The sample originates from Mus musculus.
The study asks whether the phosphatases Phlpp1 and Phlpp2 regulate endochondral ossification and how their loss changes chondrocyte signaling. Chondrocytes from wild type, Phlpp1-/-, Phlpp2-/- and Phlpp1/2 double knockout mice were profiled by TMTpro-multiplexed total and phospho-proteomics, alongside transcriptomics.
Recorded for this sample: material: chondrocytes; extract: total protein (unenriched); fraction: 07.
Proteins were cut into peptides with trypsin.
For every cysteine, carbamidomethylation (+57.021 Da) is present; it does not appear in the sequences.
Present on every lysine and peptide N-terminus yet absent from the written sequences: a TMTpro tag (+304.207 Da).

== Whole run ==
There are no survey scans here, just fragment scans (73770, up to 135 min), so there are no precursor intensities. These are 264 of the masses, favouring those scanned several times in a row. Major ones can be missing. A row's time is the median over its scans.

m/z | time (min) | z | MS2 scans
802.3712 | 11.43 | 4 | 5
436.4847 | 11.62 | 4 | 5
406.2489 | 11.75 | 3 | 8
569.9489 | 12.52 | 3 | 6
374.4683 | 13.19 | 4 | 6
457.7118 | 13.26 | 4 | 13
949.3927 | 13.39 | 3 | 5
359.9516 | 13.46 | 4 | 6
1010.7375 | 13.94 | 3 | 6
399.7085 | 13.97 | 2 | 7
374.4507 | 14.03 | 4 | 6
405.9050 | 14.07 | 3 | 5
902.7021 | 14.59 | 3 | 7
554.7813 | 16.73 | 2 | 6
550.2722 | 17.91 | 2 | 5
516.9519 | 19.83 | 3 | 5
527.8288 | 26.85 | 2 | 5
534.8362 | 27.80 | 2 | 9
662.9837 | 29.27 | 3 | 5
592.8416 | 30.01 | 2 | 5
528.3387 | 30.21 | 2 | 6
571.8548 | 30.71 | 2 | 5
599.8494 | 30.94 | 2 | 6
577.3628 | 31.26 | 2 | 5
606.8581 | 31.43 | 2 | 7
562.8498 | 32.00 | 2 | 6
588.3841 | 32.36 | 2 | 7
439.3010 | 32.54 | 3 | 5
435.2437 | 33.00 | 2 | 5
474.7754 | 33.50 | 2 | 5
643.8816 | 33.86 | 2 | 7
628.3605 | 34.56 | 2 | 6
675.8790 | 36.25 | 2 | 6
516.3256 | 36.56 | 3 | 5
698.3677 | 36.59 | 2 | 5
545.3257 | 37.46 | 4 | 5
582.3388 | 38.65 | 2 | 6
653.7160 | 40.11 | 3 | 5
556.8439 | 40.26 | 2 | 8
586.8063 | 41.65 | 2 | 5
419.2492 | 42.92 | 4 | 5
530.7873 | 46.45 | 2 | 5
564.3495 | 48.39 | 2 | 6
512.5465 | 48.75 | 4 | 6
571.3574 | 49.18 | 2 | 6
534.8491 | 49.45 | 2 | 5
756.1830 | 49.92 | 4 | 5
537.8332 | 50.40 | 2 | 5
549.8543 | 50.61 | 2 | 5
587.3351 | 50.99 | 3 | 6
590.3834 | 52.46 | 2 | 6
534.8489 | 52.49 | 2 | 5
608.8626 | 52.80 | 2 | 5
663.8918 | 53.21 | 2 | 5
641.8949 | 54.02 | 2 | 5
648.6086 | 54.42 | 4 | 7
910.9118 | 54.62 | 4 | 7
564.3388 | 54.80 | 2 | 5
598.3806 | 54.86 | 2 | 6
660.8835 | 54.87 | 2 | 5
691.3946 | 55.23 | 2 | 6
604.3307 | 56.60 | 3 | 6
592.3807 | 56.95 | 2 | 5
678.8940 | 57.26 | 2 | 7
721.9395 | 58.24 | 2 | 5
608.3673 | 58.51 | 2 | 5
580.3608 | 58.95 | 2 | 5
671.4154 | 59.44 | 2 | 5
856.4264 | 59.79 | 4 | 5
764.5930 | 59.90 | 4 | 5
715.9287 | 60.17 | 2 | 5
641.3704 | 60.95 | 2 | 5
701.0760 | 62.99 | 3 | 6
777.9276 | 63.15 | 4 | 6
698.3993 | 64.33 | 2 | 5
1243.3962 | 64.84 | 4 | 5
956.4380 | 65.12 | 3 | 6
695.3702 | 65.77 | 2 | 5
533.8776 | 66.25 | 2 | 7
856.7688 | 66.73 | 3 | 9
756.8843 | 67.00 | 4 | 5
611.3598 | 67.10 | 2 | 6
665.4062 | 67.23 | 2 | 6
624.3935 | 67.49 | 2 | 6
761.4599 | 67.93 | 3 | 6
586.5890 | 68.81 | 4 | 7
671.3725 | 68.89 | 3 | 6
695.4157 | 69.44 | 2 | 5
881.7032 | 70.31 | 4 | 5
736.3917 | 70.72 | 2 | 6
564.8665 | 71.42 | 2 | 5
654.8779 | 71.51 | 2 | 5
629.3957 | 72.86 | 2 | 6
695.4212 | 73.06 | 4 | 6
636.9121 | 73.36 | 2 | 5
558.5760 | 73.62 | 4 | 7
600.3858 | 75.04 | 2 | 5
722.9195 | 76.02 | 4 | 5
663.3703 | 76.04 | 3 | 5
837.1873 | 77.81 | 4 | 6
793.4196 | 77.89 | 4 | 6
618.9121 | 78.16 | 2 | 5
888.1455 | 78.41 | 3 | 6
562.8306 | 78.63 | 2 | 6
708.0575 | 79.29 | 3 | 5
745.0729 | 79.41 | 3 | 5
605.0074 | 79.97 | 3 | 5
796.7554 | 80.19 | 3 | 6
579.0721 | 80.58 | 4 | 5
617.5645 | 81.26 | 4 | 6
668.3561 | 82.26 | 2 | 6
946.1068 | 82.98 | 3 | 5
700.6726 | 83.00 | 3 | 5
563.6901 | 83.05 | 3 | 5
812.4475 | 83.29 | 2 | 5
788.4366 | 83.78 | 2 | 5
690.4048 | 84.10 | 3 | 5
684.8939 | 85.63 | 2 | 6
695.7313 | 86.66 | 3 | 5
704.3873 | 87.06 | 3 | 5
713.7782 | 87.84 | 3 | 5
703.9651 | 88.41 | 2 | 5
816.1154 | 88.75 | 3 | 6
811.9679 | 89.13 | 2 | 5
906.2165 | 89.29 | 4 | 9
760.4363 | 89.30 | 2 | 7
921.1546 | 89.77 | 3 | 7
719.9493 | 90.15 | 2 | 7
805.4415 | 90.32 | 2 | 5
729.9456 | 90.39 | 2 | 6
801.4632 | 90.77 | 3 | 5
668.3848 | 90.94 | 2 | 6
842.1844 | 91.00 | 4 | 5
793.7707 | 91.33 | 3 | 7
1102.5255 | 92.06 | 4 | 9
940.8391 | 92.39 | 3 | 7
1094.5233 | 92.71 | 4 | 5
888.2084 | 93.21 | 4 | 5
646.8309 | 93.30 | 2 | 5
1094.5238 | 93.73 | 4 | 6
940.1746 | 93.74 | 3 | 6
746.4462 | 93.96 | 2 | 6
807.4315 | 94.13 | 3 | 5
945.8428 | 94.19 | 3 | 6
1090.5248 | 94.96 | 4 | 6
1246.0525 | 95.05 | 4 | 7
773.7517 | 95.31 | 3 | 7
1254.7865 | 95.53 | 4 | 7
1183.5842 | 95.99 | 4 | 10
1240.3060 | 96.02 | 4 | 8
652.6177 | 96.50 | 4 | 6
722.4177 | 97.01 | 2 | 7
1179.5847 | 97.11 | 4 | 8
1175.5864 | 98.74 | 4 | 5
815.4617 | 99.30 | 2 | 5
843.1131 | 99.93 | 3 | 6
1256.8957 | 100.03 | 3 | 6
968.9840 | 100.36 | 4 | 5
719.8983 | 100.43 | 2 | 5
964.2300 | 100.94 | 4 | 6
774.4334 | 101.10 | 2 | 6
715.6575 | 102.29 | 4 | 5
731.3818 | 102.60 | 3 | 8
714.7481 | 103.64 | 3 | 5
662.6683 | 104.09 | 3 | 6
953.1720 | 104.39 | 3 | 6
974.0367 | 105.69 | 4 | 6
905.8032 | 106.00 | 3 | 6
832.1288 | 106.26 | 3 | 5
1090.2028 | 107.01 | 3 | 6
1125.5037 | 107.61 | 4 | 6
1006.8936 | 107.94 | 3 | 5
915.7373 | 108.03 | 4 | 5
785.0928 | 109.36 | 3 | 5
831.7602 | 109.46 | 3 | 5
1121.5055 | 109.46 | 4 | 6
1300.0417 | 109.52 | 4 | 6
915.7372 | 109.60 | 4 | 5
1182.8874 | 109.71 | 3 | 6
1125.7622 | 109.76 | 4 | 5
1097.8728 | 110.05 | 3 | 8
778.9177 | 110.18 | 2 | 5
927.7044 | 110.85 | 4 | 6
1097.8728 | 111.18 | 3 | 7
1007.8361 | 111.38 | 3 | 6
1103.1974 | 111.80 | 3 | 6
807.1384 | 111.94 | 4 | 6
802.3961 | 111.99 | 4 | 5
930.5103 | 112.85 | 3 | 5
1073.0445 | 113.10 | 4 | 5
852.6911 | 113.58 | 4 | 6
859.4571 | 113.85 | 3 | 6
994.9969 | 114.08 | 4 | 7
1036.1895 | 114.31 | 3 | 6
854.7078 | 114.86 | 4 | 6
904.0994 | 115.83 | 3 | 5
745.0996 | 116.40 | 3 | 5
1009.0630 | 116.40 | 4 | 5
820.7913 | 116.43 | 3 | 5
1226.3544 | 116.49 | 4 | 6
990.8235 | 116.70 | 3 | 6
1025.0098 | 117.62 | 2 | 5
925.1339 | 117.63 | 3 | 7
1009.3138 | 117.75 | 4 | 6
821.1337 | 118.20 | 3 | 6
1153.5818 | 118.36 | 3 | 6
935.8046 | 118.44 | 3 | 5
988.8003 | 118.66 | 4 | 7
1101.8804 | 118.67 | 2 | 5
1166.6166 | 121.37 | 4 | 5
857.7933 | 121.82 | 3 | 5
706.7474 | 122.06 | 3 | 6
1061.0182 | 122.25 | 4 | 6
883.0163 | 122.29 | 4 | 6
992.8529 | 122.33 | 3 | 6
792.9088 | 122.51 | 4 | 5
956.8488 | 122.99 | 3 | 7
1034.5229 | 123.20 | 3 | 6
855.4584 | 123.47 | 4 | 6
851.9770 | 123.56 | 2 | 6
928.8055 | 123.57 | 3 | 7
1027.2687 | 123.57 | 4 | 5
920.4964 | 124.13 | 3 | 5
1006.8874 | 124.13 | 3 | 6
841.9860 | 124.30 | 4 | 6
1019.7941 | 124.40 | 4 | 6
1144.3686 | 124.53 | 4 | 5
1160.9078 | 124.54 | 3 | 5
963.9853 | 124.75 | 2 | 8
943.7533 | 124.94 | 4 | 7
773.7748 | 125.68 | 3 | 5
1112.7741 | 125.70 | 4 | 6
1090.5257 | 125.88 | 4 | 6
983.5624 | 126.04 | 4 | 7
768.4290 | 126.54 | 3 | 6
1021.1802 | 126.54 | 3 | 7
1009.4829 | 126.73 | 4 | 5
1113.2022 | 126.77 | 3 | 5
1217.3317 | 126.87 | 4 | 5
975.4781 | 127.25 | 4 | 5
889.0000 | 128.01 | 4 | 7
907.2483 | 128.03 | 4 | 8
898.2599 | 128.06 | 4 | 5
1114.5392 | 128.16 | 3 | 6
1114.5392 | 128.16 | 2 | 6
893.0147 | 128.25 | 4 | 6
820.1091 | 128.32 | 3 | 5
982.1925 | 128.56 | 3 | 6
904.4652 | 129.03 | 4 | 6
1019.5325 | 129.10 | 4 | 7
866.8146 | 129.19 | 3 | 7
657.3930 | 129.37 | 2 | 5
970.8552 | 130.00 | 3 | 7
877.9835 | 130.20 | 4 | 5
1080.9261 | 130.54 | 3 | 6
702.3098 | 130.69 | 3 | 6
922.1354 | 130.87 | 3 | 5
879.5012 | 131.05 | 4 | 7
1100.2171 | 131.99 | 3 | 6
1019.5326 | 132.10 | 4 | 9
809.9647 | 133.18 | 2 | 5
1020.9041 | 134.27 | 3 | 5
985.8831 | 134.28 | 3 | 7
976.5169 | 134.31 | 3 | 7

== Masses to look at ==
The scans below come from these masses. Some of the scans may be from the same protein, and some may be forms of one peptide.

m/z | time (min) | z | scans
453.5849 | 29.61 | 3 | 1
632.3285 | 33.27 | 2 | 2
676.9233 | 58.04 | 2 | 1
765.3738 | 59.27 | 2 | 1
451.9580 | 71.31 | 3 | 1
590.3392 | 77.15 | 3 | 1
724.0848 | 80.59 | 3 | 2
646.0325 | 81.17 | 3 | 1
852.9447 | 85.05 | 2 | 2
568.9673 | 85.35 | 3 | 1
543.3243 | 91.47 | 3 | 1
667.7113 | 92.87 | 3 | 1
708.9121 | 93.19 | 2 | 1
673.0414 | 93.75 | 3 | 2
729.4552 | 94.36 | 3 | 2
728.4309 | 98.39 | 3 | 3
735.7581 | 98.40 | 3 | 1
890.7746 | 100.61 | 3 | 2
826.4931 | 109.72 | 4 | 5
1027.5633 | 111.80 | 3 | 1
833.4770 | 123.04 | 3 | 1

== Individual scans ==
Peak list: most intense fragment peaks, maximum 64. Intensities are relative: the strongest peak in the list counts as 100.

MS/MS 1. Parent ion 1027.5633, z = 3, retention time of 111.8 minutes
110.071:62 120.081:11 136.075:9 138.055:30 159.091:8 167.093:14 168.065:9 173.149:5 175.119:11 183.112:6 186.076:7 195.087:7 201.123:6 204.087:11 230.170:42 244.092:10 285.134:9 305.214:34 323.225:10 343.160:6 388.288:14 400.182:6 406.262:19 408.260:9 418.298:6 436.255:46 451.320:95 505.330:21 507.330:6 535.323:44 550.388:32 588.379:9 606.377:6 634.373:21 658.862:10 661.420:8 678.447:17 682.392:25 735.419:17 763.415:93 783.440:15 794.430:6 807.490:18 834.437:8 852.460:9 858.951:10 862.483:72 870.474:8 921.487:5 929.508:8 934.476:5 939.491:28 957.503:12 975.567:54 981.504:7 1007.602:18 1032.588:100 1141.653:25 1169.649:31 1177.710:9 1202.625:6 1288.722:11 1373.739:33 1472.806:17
Fragment ions: 110.071 [H immonium] | 120.081 [F immonium] | 167.093 [internal GH-CO] | 183.112 [internal LS-H2O] | 195.087 [internal GH] | 201.123 [internal LS] | 244.092 [internal NE] | 285.134 [internal HF] | 305.214 [whole tag] | 343.160 [internal VNE] | 400.182 [internal GVNE] | 406.262 [b1] | 451.320 [y1] | 505.330 [b2] | 550.388 [y2] | 606.377 [a3] | 634.373 [b3] | 658.862 [b9²⁺] | 661.420 [y3-NH3] | 678.447 [y3] | 735.419 [a4] | 763.415 [b4] | 807.490 [y4] | 862.483 [b5] | 975.567 [b6] | 1007.602 [y6] | 1032.588 [b7] | 1141.653 [a8] | 1169.649 [b8] | 1177.710 [y8] | 1373.739 [b10] | 1472.806 [b11]
Peptide call: TVEEVLGHFGVNESTGLSLEQVK 0.99

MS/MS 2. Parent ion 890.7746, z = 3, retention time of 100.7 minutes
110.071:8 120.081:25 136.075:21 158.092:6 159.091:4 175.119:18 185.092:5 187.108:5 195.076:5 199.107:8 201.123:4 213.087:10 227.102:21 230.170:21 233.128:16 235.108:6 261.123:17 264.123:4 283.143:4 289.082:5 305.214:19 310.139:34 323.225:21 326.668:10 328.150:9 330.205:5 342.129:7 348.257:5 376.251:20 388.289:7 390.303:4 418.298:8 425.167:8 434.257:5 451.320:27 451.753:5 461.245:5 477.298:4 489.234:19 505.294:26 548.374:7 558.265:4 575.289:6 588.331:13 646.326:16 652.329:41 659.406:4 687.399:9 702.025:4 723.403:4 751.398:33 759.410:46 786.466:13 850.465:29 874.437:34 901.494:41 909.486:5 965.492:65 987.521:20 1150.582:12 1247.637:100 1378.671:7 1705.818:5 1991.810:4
Fragment ions: 136.075 [Y immonium] | 158.092 [y1-NH3] | 175.119 [y1] | 185.092 [internal DP-CO] | 199.107 [internal PE-CO] | 213.087 [internal DP] | 227.102 [internal PE] | 233.128 [internal PY-CO] | 261.123 [internal PY] | 305.214 [whole tag] | 310.139 [internal PET-H2O] | 328.150 [internal PET] | 342.129 [internal DPE] | 348.257 [a1] | 376.251 [b1] | 461.245 [y4] | 477.298 [a2] | 489.234 [internal PYLD] | 505.294 [b2] | 558.265 [y5-NH3] | 575.289 [y5] | 588.331 [b3-CH4SO] | 646.326 [y6] | 652.329 [b3] | 687.399 [b4-CH4SO] | 723.403 [a4] | 751.398 [b4] | 759.410 [y7] | 786.466 [b5-CH4SO] | 850.465 [b5] | 874.437 [y8] | 901.494 [b6-CH4SO] | 965.492 [b6] | 987.521 [y9] | 1150.582 [y10] | 1247.637 [y11] | 1378.671 [y12] | 1705.818 [y15]
Peptide call: AEM(ox)VVDPETMPYLDIANQTGR 0.99

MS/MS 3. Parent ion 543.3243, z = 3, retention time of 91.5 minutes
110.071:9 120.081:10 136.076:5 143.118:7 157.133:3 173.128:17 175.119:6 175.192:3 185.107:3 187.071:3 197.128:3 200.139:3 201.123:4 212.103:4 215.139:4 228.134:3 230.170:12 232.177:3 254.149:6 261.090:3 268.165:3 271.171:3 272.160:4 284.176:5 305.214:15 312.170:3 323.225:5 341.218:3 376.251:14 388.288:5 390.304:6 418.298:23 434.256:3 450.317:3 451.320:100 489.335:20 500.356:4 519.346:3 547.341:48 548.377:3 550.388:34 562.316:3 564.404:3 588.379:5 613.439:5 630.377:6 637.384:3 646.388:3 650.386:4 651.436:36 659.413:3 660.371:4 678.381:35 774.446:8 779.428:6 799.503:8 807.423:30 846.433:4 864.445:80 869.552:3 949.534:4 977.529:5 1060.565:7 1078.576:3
Fragment ions: 173.128 [internal TV-CO] | 187.071 [internal EG] | 197.128 [internal IT-H2O] | 201.123 [internal TV] | 215.139 [internal IT] | 254.149 [internal GIT-H2O] | 261.090 [internal EM] | 272.160 [internal GIT] | 305.214 [whole tag] | 390.304 [a1] | 418.298 [b1] | 451.320 [y1] | 519.346 [a2] | 547.341 [b2] | 550.388 [y2] | 650.386 [a3] | 651.436 [y3] | 660.371 [b3-H2O] | 678.381 [b3] | 779.428 [a4] | 807.423 [b4] | 846.433 [b5-H2O] | 864.445 [b5] | 949.534 [a6] | 977.529 [b6] | 1060.565 [b7-H2O] | 1078.576 [b7]
Peptide call: LEMEGITVK 0.99

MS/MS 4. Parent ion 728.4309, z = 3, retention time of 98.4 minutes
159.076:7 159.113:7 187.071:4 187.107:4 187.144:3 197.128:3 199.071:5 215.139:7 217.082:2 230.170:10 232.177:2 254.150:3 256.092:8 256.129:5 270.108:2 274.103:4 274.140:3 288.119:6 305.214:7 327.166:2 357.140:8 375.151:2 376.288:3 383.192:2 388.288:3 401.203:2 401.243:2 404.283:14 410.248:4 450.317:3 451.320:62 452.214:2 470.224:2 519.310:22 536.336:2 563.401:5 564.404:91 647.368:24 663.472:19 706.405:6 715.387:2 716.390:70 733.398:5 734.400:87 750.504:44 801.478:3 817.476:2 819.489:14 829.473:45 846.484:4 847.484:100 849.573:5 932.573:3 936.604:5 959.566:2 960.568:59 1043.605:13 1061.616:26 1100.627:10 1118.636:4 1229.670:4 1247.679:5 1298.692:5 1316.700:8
Fragment ions: 159.076 [internal TG] | 159.113 [internal SV-CO] | 187.071 [internal GE] | 187.107 [internal SV] | 187.144 [internal LT-CO] | 197.128 [internal LT-H2O] | 199.071 [internal ES-H2O] | 215.139 [internal LT] | 217.082 [internal ES] | 256.092 [internal GES-H2O] | 256.129 [internal SVS-H2O] | 270.108 [internal TGE-H2O] | 274.103 [internal GES] | 274.140 [internal SVS] | 288.119 [internal TGE] | 305.214 [whole tag] | 375.151 [internal TGES] | 376.288 [a1] | 401.203 [internal LTGE] | 404.283 [b1] | 451.320 [y1] | 519.310 [b2] | 564.404 [y2] | 647.368 [b3] | 663.472 [y3] | 706.405 [a4] | 716.390 [b4-H2O] | 734.400 [b4] | 750.504 [y4] | 819.489 [a5] | 829.473 [b5-H2O] | 847.484 [b5] | 849.573 [y5] | 932.573 [a6] | 936.604 [y6] | 960.568 [b6] | 1043.605 [b7-H2O] | 1061.616 [b7] | 1100.627 [b8-H2O] | 1118.636 [b8] | 1229.670 [b9-H2O] | 1247.679 [b9] | 1316.700 [b10-H2O]
Peptide call: VDQSILTGESVSVIK 0.99

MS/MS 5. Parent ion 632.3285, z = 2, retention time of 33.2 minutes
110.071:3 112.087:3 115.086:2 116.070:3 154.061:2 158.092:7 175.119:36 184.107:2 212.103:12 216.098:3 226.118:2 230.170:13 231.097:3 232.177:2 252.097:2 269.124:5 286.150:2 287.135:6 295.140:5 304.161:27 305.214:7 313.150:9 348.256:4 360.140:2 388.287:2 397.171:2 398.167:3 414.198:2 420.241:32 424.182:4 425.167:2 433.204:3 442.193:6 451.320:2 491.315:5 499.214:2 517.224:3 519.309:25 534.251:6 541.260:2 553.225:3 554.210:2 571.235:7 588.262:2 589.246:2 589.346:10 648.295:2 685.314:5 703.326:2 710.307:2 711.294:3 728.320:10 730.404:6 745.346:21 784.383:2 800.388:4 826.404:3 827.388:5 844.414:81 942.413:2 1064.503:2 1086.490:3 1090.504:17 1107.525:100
Fragment ions: 112.087 [R-NH3 immonium] | 158.092 [y1-NH3] | 175.119 [y1] | 184.107 [internal PN-CO] | 212.103 [internal PN] | 216.098 [internal NT] | 231.097 [internal TE] | 286.150 [y2-H2O] | 287.135 [y2-NH3] | 295.140 [internal PNT-H2O] | 304.161 [y2] | 305.214 [whole tag] | 313.150 [internal PNT] | 360.140 [internal TEE] | 414.198 [y7-NH3²⁺] | 420.241 [b1] | 433.204 [y3] | 442.193 [internal PNTE] | 491.315 [a2] | 517.224 [y4-NH3] | 519.309 [b2] | 534.251 [y4] | 571.235 [internal PNTEE] | 648.295 [y5] | 728.320 [y6-NH3] | 730.404 [b4] | 745.346 [y6] | 826.404 [y7-H2O] | 827.388 [y7-NH3] | 844.414 [y7]
Peptide call: DVPNTEER 0.99

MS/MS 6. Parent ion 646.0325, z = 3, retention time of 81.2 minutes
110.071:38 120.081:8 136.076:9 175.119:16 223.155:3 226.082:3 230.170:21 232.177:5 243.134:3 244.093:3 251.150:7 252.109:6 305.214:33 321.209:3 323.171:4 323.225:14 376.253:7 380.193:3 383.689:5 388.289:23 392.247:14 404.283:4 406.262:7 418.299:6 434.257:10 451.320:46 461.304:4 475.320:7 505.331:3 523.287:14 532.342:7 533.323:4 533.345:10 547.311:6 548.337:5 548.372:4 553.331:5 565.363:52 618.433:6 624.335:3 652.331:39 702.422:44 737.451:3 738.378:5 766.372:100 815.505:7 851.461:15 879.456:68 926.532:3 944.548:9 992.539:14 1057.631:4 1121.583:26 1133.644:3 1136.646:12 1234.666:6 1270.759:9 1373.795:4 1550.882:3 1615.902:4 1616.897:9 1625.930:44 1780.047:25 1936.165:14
Fragment ions: 110.071 [H immonium] | 223.155 [internal LH-CO] | 226.082 [internal EN-H2O] | 243.134 [internal IE] | 244.093 [internal EN] | 251.150 [internal LH] | 252.109 [internal HN] | 305.214 [whole tag] | 380.193 [internal ELH] | 392.247 [b1] | 451.320 [y1] | 523.287 [b2] | 548.337 [y2-NH3] | 565.363 [y2] | 624.335 [a3] | 652.331 [b3] | 702.422 [y3] | 738.378 [a4] | 766.372 [b4] | 815.505 [y4] | 851.461 [a5] | 879.456 [b5] | 926.532 [y5-H2O] | 944.548 [y5] | 992.539 [b6] | 1057.631 [y6] | 1121.583 [b7] | 1234.666 [b8]
Peptide call: SMENLIELHNK 0.99

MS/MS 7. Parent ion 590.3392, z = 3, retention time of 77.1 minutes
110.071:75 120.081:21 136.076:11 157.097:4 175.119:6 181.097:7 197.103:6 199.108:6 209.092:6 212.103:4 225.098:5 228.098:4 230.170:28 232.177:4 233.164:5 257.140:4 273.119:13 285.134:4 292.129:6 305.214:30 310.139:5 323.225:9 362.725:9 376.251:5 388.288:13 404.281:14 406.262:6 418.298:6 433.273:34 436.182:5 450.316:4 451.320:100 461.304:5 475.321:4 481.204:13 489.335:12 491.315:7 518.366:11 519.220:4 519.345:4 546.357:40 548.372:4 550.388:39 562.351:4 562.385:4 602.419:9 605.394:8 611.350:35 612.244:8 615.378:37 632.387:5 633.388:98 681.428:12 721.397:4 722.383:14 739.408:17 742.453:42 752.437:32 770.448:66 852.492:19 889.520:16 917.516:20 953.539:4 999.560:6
Fragment ions: 110.071 [H immonium] | 120.081 [F immonium] | 197.103 [internal SH-CO] | 225.098 [internal SH] | 257.140 [internal HF-CO] | 285.134 [internal HF] | 305.214 [whole tag] | 433.273 [b1] | 451.320 [y1] | 518.366 [a2] | 546.357 [b2] | 605.394 [a3] | 611.350 [y2] | 615.378 [b3-H2O] | 633.388 [b3] | 721.397 [y3-H2O] | 722.383 [y3-NH3] | 739.408 [y3] | 742.453 [a4] | 752.437 [b4-H2O] | 770.448 [b4] | 852.492 [y4] | 889.520 [a5] | 917.516 [b5] | 999.560 [y5]
Peptide call: QLSHFLQCK 0.99

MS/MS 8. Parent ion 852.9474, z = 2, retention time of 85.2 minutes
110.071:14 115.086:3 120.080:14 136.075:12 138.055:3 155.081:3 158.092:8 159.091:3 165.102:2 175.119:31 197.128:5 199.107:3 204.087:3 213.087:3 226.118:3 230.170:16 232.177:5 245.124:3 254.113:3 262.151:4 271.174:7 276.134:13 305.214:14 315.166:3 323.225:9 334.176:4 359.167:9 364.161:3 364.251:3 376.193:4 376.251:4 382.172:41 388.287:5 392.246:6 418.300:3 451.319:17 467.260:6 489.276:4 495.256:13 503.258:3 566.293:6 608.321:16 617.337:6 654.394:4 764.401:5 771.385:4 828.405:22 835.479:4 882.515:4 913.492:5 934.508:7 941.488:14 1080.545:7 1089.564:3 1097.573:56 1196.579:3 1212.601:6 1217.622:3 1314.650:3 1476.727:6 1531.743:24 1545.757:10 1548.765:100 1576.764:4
Fragment ions: 120.080 [F immonium] | 136.075 [Y immonium] | 158.092 [y1-NH3] | 175.119 [y1] | 245.124 [y2-NH3] | 262.151 [y2] | 305.214 [whole tag] | 315.166 [internal INS] | 334.176 [internal YGI] | 359.167 [y3-NH3] | 364.251 [a1] | 376.193 [y3] | 392.246 [b1] | 489.276 [y4] | 503.258 [internal FQIN] | 608.321 [b3] | 617.337 [y5] | 764.401 [y6] | 771.385 [b4] | 828.405 [b5] | 913.492 [a6] | 934.508 [y8] | 941.488 [b6] | 1080.545 [y9-NH3] | 1097.573 [y9] | 1212.601 [y10]
Peptide call: STDYGIFQINSR 0.99

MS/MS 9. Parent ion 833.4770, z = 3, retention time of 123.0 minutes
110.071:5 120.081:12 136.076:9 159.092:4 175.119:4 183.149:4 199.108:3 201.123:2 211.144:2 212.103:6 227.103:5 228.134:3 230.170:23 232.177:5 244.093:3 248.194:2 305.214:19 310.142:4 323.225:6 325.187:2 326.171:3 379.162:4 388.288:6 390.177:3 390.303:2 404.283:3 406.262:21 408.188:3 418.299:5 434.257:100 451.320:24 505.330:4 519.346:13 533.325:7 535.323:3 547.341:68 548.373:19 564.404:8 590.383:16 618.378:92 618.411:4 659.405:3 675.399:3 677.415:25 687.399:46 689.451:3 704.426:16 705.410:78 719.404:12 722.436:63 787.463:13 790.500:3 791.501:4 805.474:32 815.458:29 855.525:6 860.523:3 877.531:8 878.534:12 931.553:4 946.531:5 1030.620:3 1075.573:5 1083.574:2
Fragment ions: 136.076 [Y immonium] | 159.092 [W immonium] | 305.214 [whole tag] | 406.262 [a1] | 434.257 [b1] | 451.320 [y1] | 505.330 [a2] | 533.325 [b2] | 564.404 [y2] | 719.404 [b3] | 855.525 [y4] | 946.531 [b5] | 1075.573 [b6]
Peptide call: EVWLNEQVDLIYQLK 0.80; else something unlisted 0.20

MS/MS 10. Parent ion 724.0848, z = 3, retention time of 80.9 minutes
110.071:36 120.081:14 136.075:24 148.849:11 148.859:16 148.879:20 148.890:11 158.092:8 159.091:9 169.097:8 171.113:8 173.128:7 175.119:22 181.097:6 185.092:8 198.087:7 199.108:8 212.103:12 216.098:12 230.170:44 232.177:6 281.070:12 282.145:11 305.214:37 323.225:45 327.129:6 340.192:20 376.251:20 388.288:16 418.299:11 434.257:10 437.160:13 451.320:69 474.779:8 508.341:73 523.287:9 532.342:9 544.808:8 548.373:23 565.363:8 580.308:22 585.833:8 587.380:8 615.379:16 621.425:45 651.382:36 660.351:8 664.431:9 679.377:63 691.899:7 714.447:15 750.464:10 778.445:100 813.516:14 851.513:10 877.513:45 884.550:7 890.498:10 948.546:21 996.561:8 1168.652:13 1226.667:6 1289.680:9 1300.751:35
Fragment ions: 171.113 [internal VA] | 198.087 [internal NT-H2O] | 216.098 [internal NT] | 305.214 [whole tag] | 376.251 [b1] | 451.320 [y1] | 508.341 [y2] | 523.287 [b2] | 580.308 [b3] | 615.379 [b4-CH4SO] | 621.425 [y3] | 651.382 [a4] | 679.377 [b4] | 714.447 [b5-CH4SO] | 750.464 [y4] | 778.445 [b5] | 813.516 [b6-CH4SO] | 851.513 [y5] | 877.513 [b6] | 884.550 [b7-CH4SO] | 948.546 [b7]
Peptide call: AM(ox)GVVVATGVNTEIGK 0.99

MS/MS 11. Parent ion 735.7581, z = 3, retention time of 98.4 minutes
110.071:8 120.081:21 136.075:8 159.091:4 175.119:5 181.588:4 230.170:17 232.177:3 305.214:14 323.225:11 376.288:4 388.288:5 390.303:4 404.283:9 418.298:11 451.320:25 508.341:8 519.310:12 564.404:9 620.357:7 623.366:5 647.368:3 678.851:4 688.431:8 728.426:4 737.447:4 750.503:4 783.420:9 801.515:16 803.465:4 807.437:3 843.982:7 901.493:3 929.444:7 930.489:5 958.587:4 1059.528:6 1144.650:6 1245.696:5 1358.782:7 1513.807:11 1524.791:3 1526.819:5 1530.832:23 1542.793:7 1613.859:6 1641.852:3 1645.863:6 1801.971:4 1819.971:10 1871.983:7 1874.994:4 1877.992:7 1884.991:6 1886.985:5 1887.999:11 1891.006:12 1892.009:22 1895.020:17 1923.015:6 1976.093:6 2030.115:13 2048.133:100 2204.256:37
Against scan 4, this peptide measures about 21.98 Da heavier. The peaks in common include that scan's b1, b2, b3, y1, y2 and y4.
Fragment ions: 305.214 [whole tag] | 376.288 [a1] | 404.283 [b1] | 451.320 [y1] | 519.310 [b2] | 564.404 [y2] | 647.368 [b3] | 750.503 [y4] | 843.982 [y13²⁺] | 901.493 [y14²⁺] | 1144.650 [y8] | 1245.696 [y9] | 1358.782 [y10] | 1524.791 [b12-H2O] | 1542.793 [b12] | 1613.859 [a13] | 1641.852 [b13] | 1801.971 [y14]
Peptide call: VDQSILTGESVSVIK with a sodium ion in place of a proton (+21.982 Da) (unlocalised) 0.90

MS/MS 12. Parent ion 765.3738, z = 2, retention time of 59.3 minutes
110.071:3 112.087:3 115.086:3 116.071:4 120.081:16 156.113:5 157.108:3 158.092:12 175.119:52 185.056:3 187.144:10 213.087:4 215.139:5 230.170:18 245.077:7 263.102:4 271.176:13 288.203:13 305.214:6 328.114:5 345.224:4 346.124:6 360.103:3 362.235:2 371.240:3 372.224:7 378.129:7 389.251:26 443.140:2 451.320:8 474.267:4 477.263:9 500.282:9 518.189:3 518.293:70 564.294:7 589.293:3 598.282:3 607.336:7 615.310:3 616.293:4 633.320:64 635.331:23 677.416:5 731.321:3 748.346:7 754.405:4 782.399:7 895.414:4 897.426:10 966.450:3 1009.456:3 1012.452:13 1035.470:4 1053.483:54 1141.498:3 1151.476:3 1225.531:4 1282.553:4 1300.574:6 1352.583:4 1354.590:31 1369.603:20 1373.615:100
Fragment ions: 112.087 [R-NH3 immonium] | 120.081 [F immonium] | 157.108 [y1-H2O] | 158.092 [y1-NH3] | 175.119 [y1] | 187.144 [internal TL-CO] | 215.139 [internal TL] | 245.077 [internal DE] | 263.102 [internal FD] | 271.176 [y2-NH3] | 288.203 [y2] | 305.214 [whole tag] | 328.114 [internal DET-H2O] | 346.124 [internal DET] | 360.103 [internal DDE] | 362.235 [b1] | 371.240 [y3-H2O] | 372.224 [y3-NH3] | 378.129 [internal FDD] | 389.251 [y3] | 477.263 [b2] | 500.282 [y4-H2O] | 518.293 [y4] | 564.294 [b3] | 607.336 [a4] | 615.310 [y5-H2O] | 616.293 [y5-NH3] | 633.320 [y5] | 635.331 [b4] | 731.321 [y6-NH3] | 748.346 [y6] | 754.405 [a5] | 782.399 [b5] | 895.414 [y7] | 897.426 [b6] | 966.450 [y8] | 1012.452 [b7] | 1035.470 [y9-H2O] | 1053.483 [y9] | 1141.498 [b8] | 1151.476 [y10-NH3]
Peptide call: GDSAFDDETLR 0.99

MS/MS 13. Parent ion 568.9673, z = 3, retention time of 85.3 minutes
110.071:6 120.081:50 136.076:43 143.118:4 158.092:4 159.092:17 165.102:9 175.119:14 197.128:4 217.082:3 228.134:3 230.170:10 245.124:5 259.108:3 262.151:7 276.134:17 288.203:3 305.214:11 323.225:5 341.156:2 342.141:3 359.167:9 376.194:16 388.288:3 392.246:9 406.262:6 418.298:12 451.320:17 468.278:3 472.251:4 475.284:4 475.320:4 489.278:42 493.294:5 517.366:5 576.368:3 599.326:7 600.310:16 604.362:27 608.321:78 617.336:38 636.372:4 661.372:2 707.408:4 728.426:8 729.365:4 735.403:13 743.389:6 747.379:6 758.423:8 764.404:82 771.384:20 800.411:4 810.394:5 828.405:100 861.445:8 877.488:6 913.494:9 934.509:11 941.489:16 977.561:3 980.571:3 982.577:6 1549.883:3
Same neutral mass as scan 8, in a different charge state and at about the same time. Recurring here: scan 8's b6, y1, y2, y3, y4, y5, y6 and y8.
Fragment ions: 120.081 [F immonium] | 136.076 [Y immonium] | 158.092 [y1-NH3] | 175.119 [y1] | 217.082 [internal TD] | 228.134 [internal IN] | 245.124 [y2-NH3] | 262.151 [y2] | 276.134 [internal FQ] | 305.214 [whole tag] | 359.167 [y3-NH3] | 376.194 [y3] | 392.246 [b1] | 472.251 [y4-NH3] | 475.284 [b2-H2O] | 489.278 [y4] | 493.294 [b2] | 599.326 [y5-H2O] | 600.310 [y5-NH3] | 608.321 [b3] | 617.336 [y5] | 743.389 [a4] | 747.379 [y6-NH3] | 764.404 [y6] | 771.384 [b4] | 800.411 [a5] | 810.394 [b5-H2O] | 828.405 [b5] | 877.488 [y7] | 913.494 [a6] | 934.509 [y8] | 941.489 [b6]
Peptide call: STDYGIFQINSR 0.99

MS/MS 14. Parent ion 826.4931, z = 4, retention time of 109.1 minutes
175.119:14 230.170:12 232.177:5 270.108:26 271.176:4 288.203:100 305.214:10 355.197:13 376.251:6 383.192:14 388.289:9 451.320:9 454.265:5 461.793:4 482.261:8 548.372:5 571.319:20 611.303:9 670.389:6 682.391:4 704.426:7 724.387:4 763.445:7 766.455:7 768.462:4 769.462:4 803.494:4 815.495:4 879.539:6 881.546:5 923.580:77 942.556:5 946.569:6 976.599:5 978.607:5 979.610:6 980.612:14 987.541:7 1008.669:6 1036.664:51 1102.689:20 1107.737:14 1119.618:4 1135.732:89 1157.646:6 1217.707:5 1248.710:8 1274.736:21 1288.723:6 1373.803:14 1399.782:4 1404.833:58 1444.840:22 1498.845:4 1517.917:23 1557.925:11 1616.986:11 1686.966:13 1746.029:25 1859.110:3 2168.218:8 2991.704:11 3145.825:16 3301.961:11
Fragment ions: 175.119 [y1] | 270.108 [internal PGD] | 271.176 [y2-NH3] | 288.203 [y2] | 305.214 [whole tag] | 376.251 [b1] | 383.192 [internal PGDI] | 482.261 [internal PGDIV] | 571.319 [y5] | 611.303 [internal PGDIVE] | 670.389 [y6] | 704.426 [internal VGDK] | 923.580 [b3] | 1008.669 [a4] | 1036.664 [b4] | 1102.689 [y7] | 1107.737 [a5] | 1135.732 [b5] | 1217.707 [y8] | 1274.736 [y9] | 1373.803 [y10] | 1404.833 [b8] | 1444.840 [y11] | 1517.917 [b9] | 1557.925 [y12] | 1616.986 [b10] | 1686.966 [y13] | 1746.029 [b11] | 1859.110 [b12] | 2168.218 [y18]
Peptide call: AKDIVPGDIVEIAVGDKVPADIR 0.99

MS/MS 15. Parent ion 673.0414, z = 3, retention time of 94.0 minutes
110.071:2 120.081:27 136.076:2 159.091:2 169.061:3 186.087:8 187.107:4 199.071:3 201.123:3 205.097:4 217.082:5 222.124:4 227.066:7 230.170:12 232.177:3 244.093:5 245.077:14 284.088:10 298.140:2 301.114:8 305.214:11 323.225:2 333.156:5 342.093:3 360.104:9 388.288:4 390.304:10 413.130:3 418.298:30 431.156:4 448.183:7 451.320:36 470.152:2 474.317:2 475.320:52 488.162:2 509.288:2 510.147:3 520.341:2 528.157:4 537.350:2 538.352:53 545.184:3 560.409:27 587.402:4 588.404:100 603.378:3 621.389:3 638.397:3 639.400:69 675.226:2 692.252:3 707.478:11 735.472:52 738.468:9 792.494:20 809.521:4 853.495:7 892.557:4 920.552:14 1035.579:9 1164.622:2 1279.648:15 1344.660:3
Fragment ions: 120.081 [F immonium] | 186.087 [internal GQ] | 201.123 [internal VT] | 205.097 [internal FG] | 217.082 [internal DE-CO] | 227.066 [internal DE-H2O] | 244.093 [internal QD] | 245.077 [internal DE] | 301.114 [internal GQD] | 305.214 [whole tag] | 333.156 [internal FGQ] | 342.093 [internal DED-H2O] | 360.104 [internal DED] | 390.304 [a1] | 418.298 [b1] | 448.183 [internal FGQD] | 451.320 [y1] | 475.320 [b2] | 488.162 [internal QDED] | 520.341 [y2-H2O] | 538.352 [y2] | 560.409 [a3] | 588.404 [b3] | 621.389 [y3-H2O] | 639.400 [y3] | 707.478 [a4] | 735.472 [b4] | 738.468 [y4] | 792.494 [b5] | 853.495 [y5] | 892.557 [a6] | 920.552 [b6] | 1035.579 [b7] | 1164.622 [b8] | 1279.648 [b9]
Peptide call: IGIFGQDEDVTSK 0.99

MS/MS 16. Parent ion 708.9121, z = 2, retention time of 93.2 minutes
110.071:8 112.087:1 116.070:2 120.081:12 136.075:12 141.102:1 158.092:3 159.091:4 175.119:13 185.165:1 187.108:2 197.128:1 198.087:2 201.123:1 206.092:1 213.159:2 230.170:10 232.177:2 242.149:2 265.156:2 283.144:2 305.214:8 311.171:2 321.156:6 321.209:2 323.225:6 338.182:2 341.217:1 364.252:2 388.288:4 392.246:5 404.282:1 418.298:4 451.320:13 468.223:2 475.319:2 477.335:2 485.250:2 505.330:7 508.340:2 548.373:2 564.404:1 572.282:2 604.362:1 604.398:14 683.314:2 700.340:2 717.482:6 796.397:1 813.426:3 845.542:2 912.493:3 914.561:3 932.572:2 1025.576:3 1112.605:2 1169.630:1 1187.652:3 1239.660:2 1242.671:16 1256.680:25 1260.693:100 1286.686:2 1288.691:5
Fragment ions: 112.087 [R-NH3 immonium] | 120.081 [F immonium] | 136.075 [Y immonium] | 158.092 [y1-NH3] | 175.119 [y1] | 305.214 [whole tag] | 321.156 [y2-NH3] | 338.182 [y2] | 341.217 [internal VLQ] | 364.252 [a1] | 392.246 [b1] | 468.223 [y3-NH3] | 477.335 [a2] | 485.250 [y3] | 505.330 [b2] | 572.282 [y4] | 604.398 [b3] | 683.314 [y5-NH3] | 700.340 [y5] | 717.482 [b4] | 796.397 [y6-NH3] | 813.426 [y6] | 845.542 [b5] | 912.493 [y7] | 914.561 [b6-H2O] | 932.572 [b6] | 1025.576 [y8]
Peptide call: SIVLQSFYR 0.99

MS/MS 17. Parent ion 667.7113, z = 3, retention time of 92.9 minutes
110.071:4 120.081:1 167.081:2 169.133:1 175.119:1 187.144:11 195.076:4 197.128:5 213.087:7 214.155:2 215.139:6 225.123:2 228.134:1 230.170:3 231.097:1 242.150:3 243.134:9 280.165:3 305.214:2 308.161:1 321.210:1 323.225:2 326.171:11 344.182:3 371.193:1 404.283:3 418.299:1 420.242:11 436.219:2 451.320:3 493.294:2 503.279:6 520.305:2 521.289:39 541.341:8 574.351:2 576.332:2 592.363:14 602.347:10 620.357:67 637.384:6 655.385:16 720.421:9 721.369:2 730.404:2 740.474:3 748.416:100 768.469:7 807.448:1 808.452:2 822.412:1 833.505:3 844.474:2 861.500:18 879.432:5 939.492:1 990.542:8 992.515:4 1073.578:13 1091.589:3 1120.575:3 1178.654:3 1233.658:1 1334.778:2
Fragment ions: 110.071 [H immonium] | 120.081 [F immonium] | 175.119 [y1] | 305.214 [whole tag] | 404.283 [b1] | 541.341 [b2] | 655.385 [b3] | 740.474 [a4] | 768.469 [b4] | 822.412 [y7] | 879.432 [y8] | 992.515 [y9] | 1120.575 [y10] | 1233.658 [y11]
Peptide call: VHNLLQLGFTAQEAR 0.90

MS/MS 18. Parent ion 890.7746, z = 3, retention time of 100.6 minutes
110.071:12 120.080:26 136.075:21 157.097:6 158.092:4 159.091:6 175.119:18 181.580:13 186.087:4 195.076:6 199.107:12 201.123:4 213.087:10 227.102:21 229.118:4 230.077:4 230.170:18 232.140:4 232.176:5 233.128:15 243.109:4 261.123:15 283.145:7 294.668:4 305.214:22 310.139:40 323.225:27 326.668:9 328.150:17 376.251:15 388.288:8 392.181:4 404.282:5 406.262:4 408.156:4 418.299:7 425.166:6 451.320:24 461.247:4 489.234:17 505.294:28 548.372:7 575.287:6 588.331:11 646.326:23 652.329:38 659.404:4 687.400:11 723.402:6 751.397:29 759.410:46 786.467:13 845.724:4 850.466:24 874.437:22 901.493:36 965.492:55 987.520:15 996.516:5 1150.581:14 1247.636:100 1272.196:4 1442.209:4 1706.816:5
Same precursor as scan 2 and at about the same time. The peaks in common include scan 2's y4, y5, y6, y7, y8, y9, y10 and y11.
Fragment ions: 136.075 [Y immonium] | 158.092 [y1-NH3] | 175.119 [y1] | 186.087 [internal AN] | 199.107 [internal PE-CO] | 201.123 [internal LD-CO] | 213.087 [internal DP] | 227.102 [internal PE] | 229.118 [internal LD] | 232.140 [y2] | 233.128 [internal PY-CO] | 243.109 [internal NQ] | 261.123 [internal PY] | 305.214 [whole tag] | 310.139 [internal PET-H2O] | 328.150 [internal PET] | 376.251 [b1] | 392.181 [internal YLD] | 461.247 [y4] | 489.234 [internal PYLD] | 505.294 [b2] | 575.287 [y5] | 588.331 [b3-CH4SO] | 646.326 [y6] | 652.329 [b3] | 687.400 [b4-CH4SO] | 723.402 [a4] | 751.397 [b4] | 759.410 [y7] | 786.467 [b5-CH4SO] | 850.466 [b5] | 874.437 [y8] | 901.493 [b6-CH4SO] | 965.492 [b6] | 987.520 [y9] | 1150.581 [y10] | 1247.636 [y11]
Peptide call: AEM(ox)VVDPETMPYLDIANQTGR 0.99

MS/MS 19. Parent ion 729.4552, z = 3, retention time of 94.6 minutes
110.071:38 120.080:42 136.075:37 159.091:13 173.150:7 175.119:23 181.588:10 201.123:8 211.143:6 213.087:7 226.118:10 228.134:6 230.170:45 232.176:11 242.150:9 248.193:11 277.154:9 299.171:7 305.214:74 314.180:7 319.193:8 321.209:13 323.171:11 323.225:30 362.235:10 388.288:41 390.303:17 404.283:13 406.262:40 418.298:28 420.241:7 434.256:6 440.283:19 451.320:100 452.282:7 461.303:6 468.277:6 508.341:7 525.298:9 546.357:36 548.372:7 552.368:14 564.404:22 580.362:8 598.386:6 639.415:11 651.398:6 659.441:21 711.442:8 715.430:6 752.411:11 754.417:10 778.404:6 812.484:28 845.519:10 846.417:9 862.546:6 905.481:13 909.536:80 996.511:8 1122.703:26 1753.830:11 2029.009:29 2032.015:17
Fragment ions: 136.075 [Y immonium] | 159.091 [W immonium] | 305.214 [whole tag] | 390.303 [a1] | 418.298 [b1] | 451.320 [y1] | 546.357 [b2] | 552.368 [y2] | 639.415 [b5²⁺] | 659.441 [b3] | 715.430 [y3] | 812.484 [y4] | 845.519 [b4] | 909.536 [y5]
Peptide call: IQLWKPPYTK 0.99

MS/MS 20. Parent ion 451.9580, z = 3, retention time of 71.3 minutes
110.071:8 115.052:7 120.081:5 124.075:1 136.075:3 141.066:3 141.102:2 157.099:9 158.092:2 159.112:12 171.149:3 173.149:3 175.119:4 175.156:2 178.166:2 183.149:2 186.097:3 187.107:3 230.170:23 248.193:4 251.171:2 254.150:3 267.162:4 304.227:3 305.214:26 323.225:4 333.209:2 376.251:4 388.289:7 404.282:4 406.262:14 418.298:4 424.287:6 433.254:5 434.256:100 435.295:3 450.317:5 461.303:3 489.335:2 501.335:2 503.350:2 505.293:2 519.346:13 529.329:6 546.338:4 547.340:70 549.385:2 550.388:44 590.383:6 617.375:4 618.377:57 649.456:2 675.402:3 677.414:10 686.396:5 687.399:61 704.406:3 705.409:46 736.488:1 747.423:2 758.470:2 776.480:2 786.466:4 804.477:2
Fragment ions: 159.112 [internal SV-CO] | 187.107 [internal SV] | 305.214 [whole tag] | 406.262 [a1] | 434.256 [b1] | 519.346 [a2] | 529.329 [b2-H2O] | 547.340 [b2] | 550.388 [y2] | 590.383 [a3] | 618.377 [b3] | 649.456 [y3] | 677.414 [a4] | 687.399 [b4-H2O] | 705.409 [b4] | 736.488 [y4] | 776.480 [a5] | 786.466 [b5-H2O] | 804.477 [b5]
Peptide call: EIASVVK 0.95

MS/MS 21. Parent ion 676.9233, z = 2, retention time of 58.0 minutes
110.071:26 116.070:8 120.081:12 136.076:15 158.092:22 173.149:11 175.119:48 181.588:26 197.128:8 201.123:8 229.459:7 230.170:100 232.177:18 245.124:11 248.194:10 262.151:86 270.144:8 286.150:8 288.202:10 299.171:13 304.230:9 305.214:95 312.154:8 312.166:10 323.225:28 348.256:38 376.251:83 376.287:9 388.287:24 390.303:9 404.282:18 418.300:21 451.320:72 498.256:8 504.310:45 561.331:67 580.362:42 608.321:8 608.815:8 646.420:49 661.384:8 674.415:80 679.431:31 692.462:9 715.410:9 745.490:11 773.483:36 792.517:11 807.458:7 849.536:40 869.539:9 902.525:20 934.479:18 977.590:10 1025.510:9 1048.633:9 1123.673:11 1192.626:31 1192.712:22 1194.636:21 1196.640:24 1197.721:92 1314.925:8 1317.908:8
Fragment ions: 299.171 [internal QGL] | 305.214 [whole tag] | 348.256 [a1] | 376.251 [b1] | 451.320 [y1] | 504.310 [b2] | 561.331 [b3] | 580.362 [y2] | 646.420 [a4] | 674.415 [b4] | 679.431 [y3] | 745.490 [a5] | 773.483 [b5] | 792.517 [y4] | 849.536 [y5] | 902.525 [b6] | 977.590 [y6]
Peptide call: AQGLVEK 0.99

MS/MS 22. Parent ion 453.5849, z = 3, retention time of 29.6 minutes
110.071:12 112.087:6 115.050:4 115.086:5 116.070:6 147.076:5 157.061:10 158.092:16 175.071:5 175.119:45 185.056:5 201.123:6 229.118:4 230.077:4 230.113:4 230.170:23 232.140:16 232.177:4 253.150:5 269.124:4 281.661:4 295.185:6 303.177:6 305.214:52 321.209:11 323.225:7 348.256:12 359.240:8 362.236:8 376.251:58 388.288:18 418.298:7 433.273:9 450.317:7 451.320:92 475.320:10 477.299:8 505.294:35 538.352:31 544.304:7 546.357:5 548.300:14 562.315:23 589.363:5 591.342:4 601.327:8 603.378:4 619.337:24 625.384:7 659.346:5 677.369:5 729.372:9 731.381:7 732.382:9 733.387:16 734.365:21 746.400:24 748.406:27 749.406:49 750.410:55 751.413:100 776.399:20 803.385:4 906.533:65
Fragment ions: 230.077 [internal GGD] | 305.214 [whole tag] | 348.256 [a1] | 376.251 [b1] | 451.320 [y1] | 477.299 [a2] | 505.294 [b2] | 538.352 [y2] | 544.304 [b3-H2O] | 562.315 [b3] | 591.342 [a4] | 601.327 [b4-H2O] | 619.337 [b4] | 625.384 [y3] | 734.365 [b5] | 803.385 [b6-H2O]
Peptide call: AEGGDSSK 0.99

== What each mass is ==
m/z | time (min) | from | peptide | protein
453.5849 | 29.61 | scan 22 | AEGGDSSK | Ddx46
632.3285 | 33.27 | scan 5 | DVPNTEER | Ncoa4
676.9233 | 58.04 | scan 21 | AQGLVEK | Tulp3
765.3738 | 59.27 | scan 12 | GDSAFDDETLR | Tulp3
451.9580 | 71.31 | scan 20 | EIASVVK | Got2
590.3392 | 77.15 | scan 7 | QLSHFLQCK | Atp2a2
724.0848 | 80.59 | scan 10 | AM(ox)GVVVATGVNTEIGK | Atp2a2
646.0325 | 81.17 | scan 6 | SMENLIELHNK | Tulp3
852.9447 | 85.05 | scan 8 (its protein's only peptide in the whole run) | STDYGIFQINSR | Lyz1 (or a close relative) (rests on one peptide)
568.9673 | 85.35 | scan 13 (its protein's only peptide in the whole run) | STDYGIFQINSR | Lyz1 (or a close relative) (rests on one peptide)
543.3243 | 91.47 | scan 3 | LEMEGITVK | Ddx46
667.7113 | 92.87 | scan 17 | VHNLLQLGFTAQEAR | Nub1
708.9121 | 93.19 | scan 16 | SIVLQSFYR | Ppm1l
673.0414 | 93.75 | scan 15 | IGIFGQDEDVTSK | Atp2a2
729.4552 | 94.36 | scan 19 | IQLWKPPYTK | Nub1
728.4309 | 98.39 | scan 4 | VDQSILTGESVSVIK | Atp2a2 (or a close relative)
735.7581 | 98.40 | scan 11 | VDQSILTGESVSVIK, carrying a sodium ion in place of a proton (+21.982 Da) at an undetermined site | Atp2a2 (or a close relative)
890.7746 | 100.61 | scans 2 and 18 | AEM(ox)VVDPETMPYLDIANQTGR | Nub1
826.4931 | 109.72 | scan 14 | AKDIVPGDIVEIAVGDKVPADIR | Atp2a2
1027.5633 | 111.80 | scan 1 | TVEEVLGHFGVNESTGLSLEQVK | Atp2a2
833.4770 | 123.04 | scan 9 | EVWLNEQVDLIYQLK (uncertain) | Ncoa4, if the peptide is right

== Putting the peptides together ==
- Scans 1, 4, 7, 10, 11, 14 and 15: 6 peptides of Sarcoplasmic/endoplasmic reticulum calcium ATPase 2 (Atp2a2, O55143). These scans cover residues 8-30, 142-164, 175-189, 219-234, 638-650 and 868-876 of its 1044 residues. 1 of the peptides could also come from a close relative.
- Scans 2, 17, 18 and 19: 3 peptides of NEDD8 ultimate buster 1 (Nub1, P54729). These scans cover residues 20-29, 201-221 and 379-393 of its 614 residues.
- Scans 3 and 22: 2 peptides of Probable ATP-dependent RNA helicase DDX46 (Ddx46, Q569Z5). These scans cover residues 124-131 and 355-363 of its 1032 residues.
- Scans 6, 12 and 21: 3 peptides of Tubby-related protein 3 (Tulp3, O88413). These scans cover residues 12-22, 308-314 and 372-382 of its 460 residues.